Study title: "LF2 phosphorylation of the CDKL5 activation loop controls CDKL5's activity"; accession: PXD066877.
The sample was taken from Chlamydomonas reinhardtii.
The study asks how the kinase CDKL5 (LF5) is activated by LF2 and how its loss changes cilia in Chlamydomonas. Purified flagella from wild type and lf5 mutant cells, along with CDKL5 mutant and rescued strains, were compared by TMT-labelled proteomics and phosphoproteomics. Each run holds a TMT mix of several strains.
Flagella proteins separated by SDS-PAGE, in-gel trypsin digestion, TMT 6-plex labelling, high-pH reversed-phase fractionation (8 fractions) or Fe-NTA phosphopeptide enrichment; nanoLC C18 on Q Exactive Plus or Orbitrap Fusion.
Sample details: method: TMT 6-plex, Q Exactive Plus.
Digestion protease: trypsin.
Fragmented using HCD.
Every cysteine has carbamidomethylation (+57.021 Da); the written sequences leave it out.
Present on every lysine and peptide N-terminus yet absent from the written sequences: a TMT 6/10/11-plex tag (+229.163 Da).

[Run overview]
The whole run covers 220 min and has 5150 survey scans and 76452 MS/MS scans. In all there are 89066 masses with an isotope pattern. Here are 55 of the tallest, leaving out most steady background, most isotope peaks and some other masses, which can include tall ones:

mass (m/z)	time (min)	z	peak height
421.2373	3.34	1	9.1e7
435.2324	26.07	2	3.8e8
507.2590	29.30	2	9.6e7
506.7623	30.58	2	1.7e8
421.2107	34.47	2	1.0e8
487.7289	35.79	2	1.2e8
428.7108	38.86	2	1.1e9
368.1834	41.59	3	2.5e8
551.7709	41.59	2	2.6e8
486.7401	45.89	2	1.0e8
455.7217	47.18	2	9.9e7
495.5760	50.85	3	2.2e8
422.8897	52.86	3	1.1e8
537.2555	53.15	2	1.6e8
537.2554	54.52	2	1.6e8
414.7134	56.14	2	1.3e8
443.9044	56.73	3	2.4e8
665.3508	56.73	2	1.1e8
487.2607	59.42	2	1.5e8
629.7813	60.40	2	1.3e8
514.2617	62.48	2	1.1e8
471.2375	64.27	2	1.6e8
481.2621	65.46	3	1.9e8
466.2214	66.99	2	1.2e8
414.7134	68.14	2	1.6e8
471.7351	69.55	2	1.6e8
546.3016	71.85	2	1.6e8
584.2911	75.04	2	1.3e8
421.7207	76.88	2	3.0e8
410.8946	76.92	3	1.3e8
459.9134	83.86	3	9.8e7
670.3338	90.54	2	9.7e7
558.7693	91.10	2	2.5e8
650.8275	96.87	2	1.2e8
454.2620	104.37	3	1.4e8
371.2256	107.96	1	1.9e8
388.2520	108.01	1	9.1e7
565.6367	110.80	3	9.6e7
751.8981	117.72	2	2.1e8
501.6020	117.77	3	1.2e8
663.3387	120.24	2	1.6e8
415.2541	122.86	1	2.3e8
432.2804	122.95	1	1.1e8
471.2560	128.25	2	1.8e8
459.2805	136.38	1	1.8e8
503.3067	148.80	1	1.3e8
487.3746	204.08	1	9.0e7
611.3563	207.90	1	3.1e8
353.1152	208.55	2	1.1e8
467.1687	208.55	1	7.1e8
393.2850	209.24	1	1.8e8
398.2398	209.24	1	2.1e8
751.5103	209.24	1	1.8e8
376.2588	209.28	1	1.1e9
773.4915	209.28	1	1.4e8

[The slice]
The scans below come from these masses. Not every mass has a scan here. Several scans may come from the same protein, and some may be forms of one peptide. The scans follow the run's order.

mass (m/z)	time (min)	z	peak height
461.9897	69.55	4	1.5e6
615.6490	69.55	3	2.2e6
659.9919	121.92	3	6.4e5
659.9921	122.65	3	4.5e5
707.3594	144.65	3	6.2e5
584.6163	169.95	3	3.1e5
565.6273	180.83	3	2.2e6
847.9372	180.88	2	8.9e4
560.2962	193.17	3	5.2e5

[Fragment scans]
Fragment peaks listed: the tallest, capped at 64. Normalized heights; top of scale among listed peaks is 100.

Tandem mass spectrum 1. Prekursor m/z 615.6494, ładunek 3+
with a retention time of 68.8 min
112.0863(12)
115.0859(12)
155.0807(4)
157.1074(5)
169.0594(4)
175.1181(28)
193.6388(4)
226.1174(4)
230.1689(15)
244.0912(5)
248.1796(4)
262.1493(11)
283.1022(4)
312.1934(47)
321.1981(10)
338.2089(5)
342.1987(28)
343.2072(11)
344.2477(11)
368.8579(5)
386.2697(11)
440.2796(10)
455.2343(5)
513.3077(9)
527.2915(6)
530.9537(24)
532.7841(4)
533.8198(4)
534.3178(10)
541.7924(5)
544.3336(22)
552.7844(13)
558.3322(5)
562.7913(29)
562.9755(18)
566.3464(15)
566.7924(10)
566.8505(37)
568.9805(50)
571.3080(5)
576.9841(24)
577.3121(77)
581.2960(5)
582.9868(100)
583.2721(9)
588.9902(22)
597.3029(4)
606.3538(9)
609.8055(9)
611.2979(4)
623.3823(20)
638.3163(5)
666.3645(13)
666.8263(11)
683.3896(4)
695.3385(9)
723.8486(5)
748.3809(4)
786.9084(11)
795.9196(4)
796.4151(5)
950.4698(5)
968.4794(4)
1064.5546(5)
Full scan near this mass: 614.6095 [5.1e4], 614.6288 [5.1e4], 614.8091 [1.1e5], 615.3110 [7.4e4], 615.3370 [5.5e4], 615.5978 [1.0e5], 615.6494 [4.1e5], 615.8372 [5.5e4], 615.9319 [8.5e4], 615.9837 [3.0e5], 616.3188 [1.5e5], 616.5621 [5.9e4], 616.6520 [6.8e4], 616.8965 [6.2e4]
Explained peaks:
* 112.09 = Imm-R-NH3
* 157.11 = y1-H2O
* 175.12 = y1
* 193.64 = b1++
* 230.17 = intact tag
* 312.19 = b4-H3PO4++
* 342.20 = y6++
* 343.21 = y3
* 386.27 = b1
* 440.28 = b2-NH3
* 532.78 = b8-H3PO4++
* 562.79 = y10++
* 582.99 = p-H3PO4+++
* 597.30 = y11-H3PO4++
* 623.38 = b4-H3PO4
* 666.36 = y6-NH3
* 683.39 = y6
* 1064.55 = b8-H3PO4
Sequence: RAPS[Phospho]PQSEPSRPAR
Match probability: 90%
From: Uncharacterized protein (CHLRE_11g467529v5, A0A2K3D767)

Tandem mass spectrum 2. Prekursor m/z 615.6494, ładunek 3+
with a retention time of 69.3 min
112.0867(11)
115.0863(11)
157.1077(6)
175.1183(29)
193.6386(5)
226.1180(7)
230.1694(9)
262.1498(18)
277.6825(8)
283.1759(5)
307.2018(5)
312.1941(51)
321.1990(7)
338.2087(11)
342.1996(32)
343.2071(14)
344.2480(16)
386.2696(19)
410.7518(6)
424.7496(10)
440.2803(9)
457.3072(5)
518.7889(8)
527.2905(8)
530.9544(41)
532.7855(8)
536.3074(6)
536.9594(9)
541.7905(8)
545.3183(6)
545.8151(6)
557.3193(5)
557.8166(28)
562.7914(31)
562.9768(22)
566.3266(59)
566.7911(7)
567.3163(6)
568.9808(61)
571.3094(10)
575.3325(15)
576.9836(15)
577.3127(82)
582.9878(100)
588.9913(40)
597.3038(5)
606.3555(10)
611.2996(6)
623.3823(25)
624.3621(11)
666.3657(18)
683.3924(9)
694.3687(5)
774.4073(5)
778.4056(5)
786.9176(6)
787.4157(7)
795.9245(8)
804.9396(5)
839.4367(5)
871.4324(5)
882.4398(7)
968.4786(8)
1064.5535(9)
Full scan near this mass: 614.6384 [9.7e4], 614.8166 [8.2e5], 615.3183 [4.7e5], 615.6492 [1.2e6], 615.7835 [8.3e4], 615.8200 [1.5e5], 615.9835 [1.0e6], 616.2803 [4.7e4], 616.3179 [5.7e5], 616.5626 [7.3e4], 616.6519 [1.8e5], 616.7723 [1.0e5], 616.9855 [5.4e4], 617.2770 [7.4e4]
The same precursor as scan 1. Recurring here: scan 1's b1, b1++, y1, y3, y6, y6++ and y10++.
Explained peaks:
* 112.09 = Imm-R-NH3
* 157.11 = y1-H2O
* 175.12 = y1
* 193.64 = b1++
* 230.17 = intact tag
* 277.68 = b3++
* 312.19 = b4-H3PO4++
* 342.20 = y6++
* 343.21 = y3
* 386.27 = b1
* 424.75 = b6-H3PO4++
* 440.28 = b2-NH3
* 457.31 = b2
* 532.79 = b8-H3PO4++
* 562.79 = y10++
* 582.99 = p-H3PO4+++
* 597.30 = y11-H3PO4++
* 623.38 = b4-H3PO4
* 666.37 = y6-NH3
* 683.39 = y6
* 786.92 = b13-H3PO4++
* 787.42 = b13-H3PO4++ isotope
* 882.44 = y8-NH3
Sequence: RAPS[Phospho]PQSEPSRPAR
Match probability: 99%
From: Uncharacterized protein (CHLRE_11g467529v5, A0A2K3D767)

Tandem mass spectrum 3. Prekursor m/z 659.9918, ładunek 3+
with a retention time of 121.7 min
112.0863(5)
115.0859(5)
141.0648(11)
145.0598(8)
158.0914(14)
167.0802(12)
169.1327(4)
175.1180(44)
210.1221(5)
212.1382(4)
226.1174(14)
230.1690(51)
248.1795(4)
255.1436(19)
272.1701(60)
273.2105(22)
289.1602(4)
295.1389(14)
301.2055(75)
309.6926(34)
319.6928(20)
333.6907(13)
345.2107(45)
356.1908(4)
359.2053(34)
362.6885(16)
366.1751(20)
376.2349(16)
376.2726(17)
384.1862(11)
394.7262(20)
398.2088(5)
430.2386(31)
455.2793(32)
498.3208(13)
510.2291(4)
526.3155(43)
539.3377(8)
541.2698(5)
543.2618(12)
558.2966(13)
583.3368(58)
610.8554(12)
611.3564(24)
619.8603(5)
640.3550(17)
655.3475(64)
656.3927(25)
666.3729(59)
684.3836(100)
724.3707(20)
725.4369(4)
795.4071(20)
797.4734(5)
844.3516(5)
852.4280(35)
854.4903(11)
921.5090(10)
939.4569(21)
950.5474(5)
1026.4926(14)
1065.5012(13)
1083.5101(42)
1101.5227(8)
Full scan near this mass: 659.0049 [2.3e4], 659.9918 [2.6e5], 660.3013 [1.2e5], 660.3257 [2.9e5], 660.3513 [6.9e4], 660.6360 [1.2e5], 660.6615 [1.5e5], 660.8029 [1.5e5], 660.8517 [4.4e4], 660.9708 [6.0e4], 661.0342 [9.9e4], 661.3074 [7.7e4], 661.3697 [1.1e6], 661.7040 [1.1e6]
Explained peaks:
* 112.09 = Imm-R-NH3
* 145.06 = internal-GS
* 158.09 = y1-NH3
* 175.12 = y1
* 226.12 = internal-PQ
* 230.17 = intact tag
* 255.14 = y2-NH3
* 272.17 = y2
* 273.21 = a1
* 301.21 = b1
* 359.21 = y3
* 362.69 = y7-H3PO4++
* 384.19 = internal-PQAS
* 398.21 = y8-H3PO4++
* 430.24 = y4
* 455.28 = b3
* 498.32 = a4
* 526.32 = b4
* 541.27 = y5-NH3
* 558.30 = y5
* 583.34 = b5
* 655.35 = y6
* 656.39 = a6
* 666.37 = b6-H2O
* 684.38 = b6
* 724.37 = y7-H3PO4
* 795.41 = y8-H3PO4
* 797.47 = b7
* 852.43 = y9-H3PO4
* 854.49 = b8
* 939.46 = y10-H3PO4
* 1026.49 = y11-H3PO4
* 1083.51 = y12-H3PO4
Sequence: APGAGTIGSSGAS[Phospho]PQASPR
Match probability: 99%
From: Uncharacterized protein (CHLRE_11g467529v5, A0A2K3D767)

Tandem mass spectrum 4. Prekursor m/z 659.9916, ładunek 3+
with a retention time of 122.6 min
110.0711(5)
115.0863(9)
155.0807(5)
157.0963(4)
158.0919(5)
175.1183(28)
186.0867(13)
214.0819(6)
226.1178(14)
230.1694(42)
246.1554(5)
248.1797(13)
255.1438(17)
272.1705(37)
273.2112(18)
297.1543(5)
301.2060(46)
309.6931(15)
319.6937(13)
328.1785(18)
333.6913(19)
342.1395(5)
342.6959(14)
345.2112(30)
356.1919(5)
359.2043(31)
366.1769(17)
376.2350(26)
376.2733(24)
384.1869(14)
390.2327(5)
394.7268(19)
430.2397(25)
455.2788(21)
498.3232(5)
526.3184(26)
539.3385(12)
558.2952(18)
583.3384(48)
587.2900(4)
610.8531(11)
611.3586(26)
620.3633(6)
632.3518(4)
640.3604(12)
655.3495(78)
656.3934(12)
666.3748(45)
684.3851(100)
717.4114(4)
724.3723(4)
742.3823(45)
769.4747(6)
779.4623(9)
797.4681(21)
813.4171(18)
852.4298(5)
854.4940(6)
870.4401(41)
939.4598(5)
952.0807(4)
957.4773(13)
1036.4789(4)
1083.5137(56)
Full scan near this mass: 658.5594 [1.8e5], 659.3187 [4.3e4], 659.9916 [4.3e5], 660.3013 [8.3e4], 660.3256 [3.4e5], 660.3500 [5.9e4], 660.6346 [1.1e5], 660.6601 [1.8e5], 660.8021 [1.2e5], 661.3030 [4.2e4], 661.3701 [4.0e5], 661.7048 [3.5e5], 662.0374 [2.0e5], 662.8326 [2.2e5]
Same precursor as scan 3. A modification may sit on another residue here, which would move the fragments between the two sites. Recurring here: that scan's b7, b8, y1, y2, y3, y4, y5 and y6.
Explained peaks:
* 155.08 = internal-PG
* 158.09 = y1-NH3
* 175.12 = y1
* 186.09 = internal-GAG
* 226.12 = internal-PQ
* 230.17 = intact tag
* 255.14 = y2-NH3
* 272.17 = y2
* 273.21 = a1
* 297.15 = internal-PQA
* 301.21 = b1
* 328.18 = y6++
* 359.20 = y3
* 384.19 = internal-ASPQ
* 430.24 = y4
* 455.28 = b3
* 498.32 = a4
* 526.32 = b4
* 558.30 = y5
* 583.34 = b5
* 655.35 = y6
* 656.39 = a6
* 666.37 = b6-H2O
* 684.39 = b6
* 724.37 = y7-H2O
* 742.38 = y7
* 769.47 = a7
* 779.46 = b7-H2O
* 797.47 = b7
* 813.42 = y8
* 852.43 = y9-H2O
* 854.49 = b8
* 870.44 = y9
* 939.46 = y10-H2O
* 957.48 = y10
* 1083.51 = y12-H3PO4
Sequence: APGAGTIGS[Phospho]SGASPQASPR
Match probability: 85%
Other possibilities: APGAGTIGSS[Phospho]GASPQASPR 15%
Too few site-determining ions to place the modification firmly.
From: Uncharacterized protein (CHLRE_11g467529v5, A0A2K3D767)

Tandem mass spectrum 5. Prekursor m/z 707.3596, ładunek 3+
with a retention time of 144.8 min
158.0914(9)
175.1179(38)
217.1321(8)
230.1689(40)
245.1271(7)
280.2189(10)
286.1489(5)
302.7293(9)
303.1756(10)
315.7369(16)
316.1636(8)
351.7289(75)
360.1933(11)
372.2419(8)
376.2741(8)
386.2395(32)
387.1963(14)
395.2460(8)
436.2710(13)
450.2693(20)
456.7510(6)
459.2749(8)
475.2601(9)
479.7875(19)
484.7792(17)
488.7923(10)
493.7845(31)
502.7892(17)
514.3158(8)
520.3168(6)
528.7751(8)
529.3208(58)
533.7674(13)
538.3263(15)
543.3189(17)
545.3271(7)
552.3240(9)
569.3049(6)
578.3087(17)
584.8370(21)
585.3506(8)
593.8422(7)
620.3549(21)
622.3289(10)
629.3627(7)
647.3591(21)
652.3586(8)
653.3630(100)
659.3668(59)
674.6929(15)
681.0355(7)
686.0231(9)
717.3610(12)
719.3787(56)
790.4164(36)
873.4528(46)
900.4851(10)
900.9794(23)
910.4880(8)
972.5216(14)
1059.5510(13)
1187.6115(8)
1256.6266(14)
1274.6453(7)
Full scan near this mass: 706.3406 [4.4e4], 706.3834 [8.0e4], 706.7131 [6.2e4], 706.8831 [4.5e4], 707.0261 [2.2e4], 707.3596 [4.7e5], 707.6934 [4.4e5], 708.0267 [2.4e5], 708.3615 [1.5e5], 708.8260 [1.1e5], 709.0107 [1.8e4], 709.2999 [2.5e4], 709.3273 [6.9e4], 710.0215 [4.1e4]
Explained peaks:
* 158.09 = y1-NH3
* 175.12 = y1
* 230.17 = intact tag
* 286.15 = y3-NH3
* 303.18 = y3
* 316.16 = internal-APF
* 351.73 = b2++
* 360.19 = y7++
* 386.24 = b3-H3PO4++
* 387.20 = y4-NH3
* 450.27 = b4-H3PO4++
* 475.26 = y5
* 493.78 = b5-H3PO4++
* 533.77 = b5-H2O++
* 543.32 = b6-H3PO4++
* 622.33 = y6
* 652.36 = b8-H3PO4++
* 674.69 = p-H3PO4+++
* 686.02 = p-CH4SO+++
* 719.38 = y7
* 790.42 = y8
* 873.45 = y9-CH4SO
* 972.52 = y10-CH4SO
* 1059.55 = y11-CH4SO
* 1187.61 = y12-CH4SO
Sequence: KDS[Phospho]QSVM[Oxidation]APFATGAR
Match probability: 60%
Other possibilities: KDSQS[Phospho]VM[Oxidation]APFATGAR 40%
Too few site-determining ions to place the modification firmly.
From: Translin-associated factor X-interacting protein 1 N-terminal domain-containing protein (CHLRE_14g627650v5, A0A2K3CYI2)

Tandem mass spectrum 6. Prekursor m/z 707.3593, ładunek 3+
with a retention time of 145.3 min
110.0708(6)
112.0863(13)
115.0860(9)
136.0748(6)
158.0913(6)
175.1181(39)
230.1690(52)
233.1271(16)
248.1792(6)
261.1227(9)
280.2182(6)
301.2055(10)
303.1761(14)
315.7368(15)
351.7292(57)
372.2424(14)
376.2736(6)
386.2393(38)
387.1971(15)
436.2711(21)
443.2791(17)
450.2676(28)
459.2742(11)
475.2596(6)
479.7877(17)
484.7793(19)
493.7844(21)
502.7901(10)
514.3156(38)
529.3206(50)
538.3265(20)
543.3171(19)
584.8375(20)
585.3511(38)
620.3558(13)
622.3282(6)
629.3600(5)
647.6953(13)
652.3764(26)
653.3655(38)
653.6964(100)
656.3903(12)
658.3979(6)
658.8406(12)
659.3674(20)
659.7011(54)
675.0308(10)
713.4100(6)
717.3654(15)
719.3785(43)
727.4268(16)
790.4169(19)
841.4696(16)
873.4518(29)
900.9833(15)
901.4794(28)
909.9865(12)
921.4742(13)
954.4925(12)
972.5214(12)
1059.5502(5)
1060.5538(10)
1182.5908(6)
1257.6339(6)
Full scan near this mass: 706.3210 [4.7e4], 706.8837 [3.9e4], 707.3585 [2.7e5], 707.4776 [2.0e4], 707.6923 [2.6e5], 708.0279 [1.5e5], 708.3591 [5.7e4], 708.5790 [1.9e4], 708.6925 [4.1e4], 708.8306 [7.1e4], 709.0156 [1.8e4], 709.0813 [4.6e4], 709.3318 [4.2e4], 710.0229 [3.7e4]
Explained peaks:
* 112.09 = Imm-R-NH3
* 158.09 = y1-NH3
* 175.12 = y1
* 230.17 = intact tag
* 303.18 = y3
* 351.73 = b2++
* 386.24 = b3-H3PO4++
* 387.20 = y4-NH3
* 450.27 = b4-H3PO4++
* 475.26 = y5
* 493.78 = b5-H3PO4++
* 543.32 = b6-H3PO4++
* 622.33 = y6
* 719.38 = y7
* 790.42 = y8
* 873.45 = y9-CH4SO
* 972.52 = y10-CH4SO
* 1059.55 = y11-CH4SO
Sequence: KDS[Phospho]QSVM[Oxidation]APFATGAR
Match probability: 85%
Other possibilities: KDSQS[Phospho]VM[Oxidation]APFATGAR 10%
Too few site-determining ions to place the modification firmly.
From: Translin-associated factor X-interacting protein 1 N-terminal domain-containing protein (CHLRE_14g627650v5, A0A2K3CYI2)

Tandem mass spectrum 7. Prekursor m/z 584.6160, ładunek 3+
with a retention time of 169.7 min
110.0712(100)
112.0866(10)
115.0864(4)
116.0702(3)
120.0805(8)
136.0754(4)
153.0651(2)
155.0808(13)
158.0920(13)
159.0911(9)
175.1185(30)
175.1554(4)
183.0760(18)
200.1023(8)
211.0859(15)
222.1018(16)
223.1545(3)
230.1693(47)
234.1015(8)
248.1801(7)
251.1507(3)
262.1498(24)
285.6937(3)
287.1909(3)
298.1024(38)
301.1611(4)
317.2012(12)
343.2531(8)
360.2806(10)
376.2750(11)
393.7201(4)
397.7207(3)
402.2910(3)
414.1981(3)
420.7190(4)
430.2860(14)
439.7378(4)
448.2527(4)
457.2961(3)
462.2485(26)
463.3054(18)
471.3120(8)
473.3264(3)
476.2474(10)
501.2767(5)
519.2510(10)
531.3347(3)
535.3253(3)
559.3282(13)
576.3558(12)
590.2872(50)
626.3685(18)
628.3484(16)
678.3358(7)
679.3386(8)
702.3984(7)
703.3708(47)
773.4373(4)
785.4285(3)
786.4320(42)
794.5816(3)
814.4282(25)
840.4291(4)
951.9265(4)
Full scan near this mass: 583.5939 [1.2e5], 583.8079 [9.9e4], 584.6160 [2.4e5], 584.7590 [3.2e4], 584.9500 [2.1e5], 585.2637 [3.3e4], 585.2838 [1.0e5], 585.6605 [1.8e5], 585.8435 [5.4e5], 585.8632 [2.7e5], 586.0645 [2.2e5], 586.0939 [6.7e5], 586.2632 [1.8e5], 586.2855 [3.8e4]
Explained peaks:
* 110.07 = Imm-H
* 112.09 = Imm-R-NH3
* 158.09 = y1-NH3
* 159.09 = Imm-W
* 175.12 = y1
* 200.10 = internal-AQ
* 223.15 = internal-HL-CO
* 230.17 = intact tag
* 251.15 = internal-HL
* 262.15 = y2
* 317.20 = b1
* 402.29 = a2
* 420.72 = y7++
* 430.29 = b2
* 476.25 = b6-H3PO4++
* 519.25 = y4
* 531.33 = a3
* 559.33 = b3
* 590.29 = y5
* 628.35 = b4-H3PO4
* 703.37 = y6
* 814.43 = b5-H3PO4
* 840.43 = y7
Sequence: SIES[Phospho]WHLAQESR
Match probability: 99%
From: Uncharacterized protein (CHLRE_16g661000v5, A0A2K3CTJ5)

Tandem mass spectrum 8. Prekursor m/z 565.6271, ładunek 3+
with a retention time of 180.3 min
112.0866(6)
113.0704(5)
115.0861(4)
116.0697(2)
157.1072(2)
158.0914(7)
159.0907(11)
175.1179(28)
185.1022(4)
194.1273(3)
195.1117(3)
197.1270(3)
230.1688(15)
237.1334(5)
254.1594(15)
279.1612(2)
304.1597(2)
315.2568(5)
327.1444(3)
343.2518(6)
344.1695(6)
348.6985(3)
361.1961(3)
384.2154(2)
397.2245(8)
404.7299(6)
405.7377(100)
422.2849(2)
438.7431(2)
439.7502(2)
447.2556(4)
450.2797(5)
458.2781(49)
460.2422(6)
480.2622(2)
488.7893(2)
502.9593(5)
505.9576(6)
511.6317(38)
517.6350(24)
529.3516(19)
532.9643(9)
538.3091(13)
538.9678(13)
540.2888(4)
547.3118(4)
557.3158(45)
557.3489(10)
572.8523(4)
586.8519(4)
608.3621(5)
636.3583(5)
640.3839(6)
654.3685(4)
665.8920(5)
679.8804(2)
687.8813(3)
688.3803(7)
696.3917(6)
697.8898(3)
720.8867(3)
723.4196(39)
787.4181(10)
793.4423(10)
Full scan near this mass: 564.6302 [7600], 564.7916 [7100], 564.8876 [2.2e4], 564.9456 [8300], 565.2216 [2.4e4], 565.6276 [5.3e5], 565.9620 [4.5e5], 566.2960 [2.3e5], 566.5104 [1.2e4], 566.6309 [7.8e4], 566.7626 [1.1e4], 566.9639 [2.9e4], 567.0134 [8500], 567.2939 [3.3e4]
Explained peaks:
* 112.09 = Imm-R-NH3
* 157.11 = y1-H2O
* 158.09 = y1-NH3
* 159.09 = Imm-W
* 175.12 = y1
* 197.13 = internal-PV
* 230.17 = intact tag
* 254.16 = internal-PR
* 279.16 = y4++
* 315.26 = a1
* 343.25 = b1
* 344.17 = y2-NH3
* 348.70 = y5-NH3++
* 361.20 = y2
* 397.22 = y6-NH3++
* 405.74 = y6++
* 447.26 = y7-H3PO4++
* 450.28 = internal-PRPV
* 458.28 = b2
* 529.35 = a3
* 532.96 = p-H3PO4+++
* 540.29 = y4-NH3
* 557.32 = y4
* 557.35 = b3
* 636.36 = internal-PRPVW
* 640.38 = b4-CH4SO
* 696.39 = y5-NH3
* 787.42 = b5-H3PO4
* 793.44 = y6-NH3
Sequence: LDVM[Oxidation]T[Phospho]PRPVWR
Match probability: 99%
From: Translin-associated factor X-interacting protein 1 N-terminal domain-containing protein (CHLRE_14g627650v5, A0A2K3CYI2)

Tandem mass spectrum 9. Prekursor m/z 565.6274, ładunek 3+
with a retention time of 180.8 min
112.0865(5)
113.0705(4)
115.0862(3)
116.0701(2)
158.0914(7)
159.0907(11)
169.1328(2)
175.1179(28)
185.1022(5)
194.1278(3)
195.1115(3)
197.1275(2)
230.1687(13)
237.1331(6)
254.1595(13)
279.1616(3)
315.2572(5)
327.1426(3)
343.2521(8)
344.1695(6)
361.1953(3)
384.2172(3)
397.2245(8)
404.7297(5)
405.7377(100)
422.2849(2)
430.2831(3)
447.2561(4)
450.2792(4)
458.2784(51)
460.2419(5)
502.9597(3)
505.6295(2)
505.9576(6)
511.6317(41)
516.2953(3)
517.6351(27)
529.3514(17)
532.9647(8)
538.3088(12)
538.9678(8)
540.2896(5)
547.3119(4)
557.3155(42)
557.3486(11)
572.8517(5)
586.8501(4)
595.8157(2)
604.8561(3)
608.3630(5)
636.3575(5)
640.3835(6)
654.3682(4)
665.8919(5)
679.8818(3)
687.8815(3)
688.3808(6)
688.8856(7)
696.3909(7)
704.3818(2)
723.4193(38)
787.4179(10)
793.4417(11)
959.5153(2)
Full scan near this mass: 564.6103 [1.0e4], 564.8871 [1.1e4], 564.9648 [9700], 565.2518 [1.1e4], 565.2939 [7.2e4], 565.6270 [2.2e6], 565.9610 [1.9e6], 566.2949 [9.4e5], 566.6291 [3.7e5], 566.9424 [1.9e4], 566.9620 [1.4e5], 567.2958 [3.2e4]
The same precursor as scan 8. The peaks in common include that scan's b1, b2, b3, y1, y2, y4, y4++ and y6++.
Explained peaks:
* 112.09 = Imm-R-NH3
* 158.09 = y1-NH3
* 159.09 = Imm-W
* 169.13 = internal-PV-CO
* 175.12 = y1
* 197.13 = internal-PV
* 230.17 = intact tag
* 254.16 = internal-PR
* 279.16 = y4++
* 315.26 = a1
* 343.25 = b1
* 344.17 = y2-NH3
* 361.20 = y2
* 397.22 = y6-NH3++
* 405.74 = y6++
* 430.28 = a2
* 447.26 = y7-H3PO4++
* 450.28 = internal-PRPV
* 458.28 = b2
* 529.35 = a3
* 532.96 = p-H3PO4+++
* 540.29 = y4-NH3
* 557.32 = y4
* 557.35 = b3
* 636.36 = internal-PRPVW
* 640.38 = b4-CH4SO
* 696.39 = y5-NH3
* 704.38 = b4
* 787.42 = b5-H3PO4
* 793.44 = y6-NH3
Sequence: LDVM[Oxidation]T[Phospho]PRPVWR
Match probability: 99%
From: Translin-associated factor X-interacting protein 1 N-terminal domain-containing protein (CHLRE_14g627650v5, A0A2K3CYI2)

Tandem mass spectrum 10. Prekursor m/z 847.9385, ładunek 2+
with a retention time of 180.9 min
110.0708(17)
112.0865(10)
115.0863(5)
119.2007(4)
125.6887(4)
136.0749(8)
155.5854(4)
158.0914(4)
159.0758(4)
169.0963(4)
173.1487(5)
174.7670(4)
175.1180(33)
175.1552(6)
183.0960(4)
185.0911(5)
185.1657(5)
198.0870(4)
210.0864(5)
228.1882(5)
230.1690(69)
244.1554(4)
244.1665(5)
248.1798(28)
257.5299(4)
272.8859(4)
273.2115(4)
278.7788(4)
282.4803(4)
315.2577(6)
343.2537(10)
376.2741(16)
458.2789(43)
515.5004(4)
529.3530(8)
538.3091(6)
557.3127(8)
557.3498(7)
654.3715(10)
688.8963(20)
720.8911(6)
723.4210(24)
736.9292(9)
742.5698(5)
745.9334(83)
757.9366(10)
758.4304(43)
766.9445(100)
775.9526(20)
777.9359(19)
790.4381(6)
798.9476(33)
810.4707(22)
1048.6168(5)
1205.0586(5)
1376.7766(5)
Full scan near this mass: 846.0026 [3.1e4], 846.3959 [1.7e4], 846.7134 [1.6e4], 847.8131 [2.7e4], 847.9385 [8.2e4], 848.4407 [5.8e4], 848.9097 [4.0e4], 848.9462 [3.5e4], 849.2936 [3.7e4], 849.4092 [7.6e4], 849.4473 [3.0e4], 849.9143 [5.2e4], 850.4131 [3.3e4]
Same neutral mass as scan 9, at another charge and at about the same time. The peaks in common include that scan's b1, b2, b3, y1 and y4.
Explained peaks:
* 112.09 = Imm-R-NH3
* 158.09 = y1-NH3
* 175.12 = y1
* 230.17 = intact tag
* 315.26 = a1
* 343.25 = b1
* 458.28 = b2
* 529.35 = a3
* 557.31 = y4
* 557.35 = b3
* 798.95 = p-H3PO4++
* 810.47 = y6
Sequence: LDVM[Oxidation]T[Phospho]PRPVWR
Match probability: 98%
From: Translin-associated factor X-interacting protein 1 N-terminal domain-containing protein (CHLRE_14g627650v5, A0A2K3CYI2)

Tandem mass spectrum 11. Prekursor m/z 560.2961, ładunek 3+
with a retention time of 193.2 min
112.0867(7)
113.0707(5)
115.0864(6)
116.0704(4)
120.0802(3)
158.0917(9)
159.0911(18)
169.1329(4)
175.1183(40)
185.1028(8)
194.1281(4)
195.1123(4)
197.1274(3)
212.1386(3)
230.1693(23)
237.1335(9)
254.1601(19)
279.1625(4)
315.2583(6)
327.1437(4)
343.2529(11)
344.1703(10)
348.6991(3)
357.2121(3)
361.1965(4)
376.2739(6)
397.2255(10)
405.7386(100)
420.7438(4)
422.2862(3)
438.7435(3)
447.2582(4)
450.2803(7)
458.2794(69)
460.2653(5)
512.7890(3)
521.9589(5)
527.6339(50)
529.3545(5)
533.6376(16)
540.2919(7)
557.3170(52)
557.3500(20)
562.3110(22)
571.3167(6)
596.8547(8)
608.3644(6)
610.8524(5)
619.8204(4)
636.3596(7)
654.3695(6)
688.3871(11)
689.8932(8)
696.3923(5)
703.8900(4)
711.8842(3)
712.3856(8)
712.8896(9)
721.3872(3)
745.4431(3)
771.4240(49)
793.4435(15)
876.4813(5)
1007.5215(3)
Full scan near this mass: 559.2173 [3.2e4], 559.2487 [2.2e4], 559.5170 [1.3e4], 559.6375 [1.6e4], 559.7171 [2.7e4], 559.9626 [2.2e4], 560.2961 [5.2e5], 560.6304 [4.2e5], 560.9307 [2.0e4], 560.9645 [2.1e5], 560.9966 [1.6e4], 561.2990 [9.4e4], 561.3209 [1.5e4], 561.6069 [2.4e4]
Against scan 8, this peptide measures about 15.99 Da lighter. Shared peaks include scan 8's b1, b2, b3, y1, y2, y4, y4++ and y6++.
Explained peaks:
* 112.09 = Imm-R-NH3
* 158.09 = y1-NH3
* 159.09 = Imm-W
* 169.13 = internal-PV-CO
* 175.12 = y1
* 197.13 = internal-PV
* 230.17 = intact tag
* 254.16 = internal-PR
* 279.16 = y4++
* 315.26 = a1
* 343.25 = b1
* 344.17 = y2-NH3
* 348.70 = y5-NH3++
* 357.21 = y5++
* 361.20 = y2
* 397.23 = y6-NH3++
* 405.74 = y6++
* 447.26 = y7-H3PO4++
* 450.28 = internal-PRPV
* 458.28 = b2
* 460.27 = y3
* 512.79 = b7-H3PO4++
* 527.63 = p-H3PO4+++
* 529.35 = a3
* 540.29 = y4-NH3
* 557.32 = y4
* 557.35 = b3
* 562.31 = y9-H3PO4++
* 610.85 = b9-H3PO4++
* 619.82 = y10-H3PO4++
* 636.36 = internal-PRPVW
* 688.39 = b4
* 696.39 = y5-NH3
* 703.89 = b10-H3PO4++
* 771.42 = b5-H3PO4
* 793.44 = y6-NH3
Sequence: LDVMT[Phospho]PRPVWR
Match probability: 99%
From: Translin-associated factor X-interacting protein 1 N-terminal domain-containing protein (CHLRE_14g627650v5, A0A2K3CYI2)

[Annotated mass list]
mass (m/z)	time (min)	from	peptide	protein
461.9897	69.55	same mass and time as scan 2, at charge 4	RAPS[Phospho]PQSEPSRPAR	Uncharacterized protein (A0A2K3D767)
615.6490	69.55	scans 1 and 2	RAPS[Phospho]PQSEPSRPAR	Uncharacterized protein (A0A2K3D767)
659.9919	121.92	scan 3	APGAGTIGSSGAS[Phospho]PQASPR	Uncharacterized protein (A0A2K3D767)
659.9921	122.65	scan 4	APGAGTIGS[Phospho]SGASPQASPR (site uncertain)	Uncharacterized protein (A0A2K3D767)
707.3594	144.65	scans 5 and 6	KDS[Phospho]QSVM[Oxidation]APFATGAR (site uncertain)	Translin-associated factor X-interacting protein 1 N-terminal domain-containing protein (A0A2K3CYI2)
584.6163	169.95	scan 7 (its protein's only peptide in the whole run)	SIES[Phospho]WHLAQESR	Uncharacterized protein (A0A2K3CTJ5) (rests on one peptide)
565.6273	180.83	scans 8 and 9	LDVM[Oxidation]T[Phospho]PRPVWR	Translin-associated factor X-interacting protein 1 N-terminal domain-containing protein (A0A2K3CYI2)
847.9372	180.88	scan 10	LDVM[Oxidation]T[Phospho]PRPVWR	Translin-associated factor X-interacting protein 1 N-terminal domain-containing protein (A0A2K3CYI2)
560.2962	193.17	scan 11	LDVMT[Phospho]PRPVWR	Translin-associated factor X-interacting protein 1 N-terminal domain-containing protein (A0A2K3CYI2)

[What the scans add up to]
- Scans 1, 2, 3 and 4: 2 peptides of Uncharacterized protein (CHLRE_11g467529v5, A0A2K3D767). These scans cover residues 382-395 and 711-729 of its 1557 residues.
- Scans 5, 6, 8, 9, 10 and 11: 2 peptides of Translin-associated factor X-interacting protein 1 N-terminal domain-containing protein (CHLRE_14g627650v5, A0A2K3CYI2). These scans cover residues 20-34 and 350-360 of its 889 residues.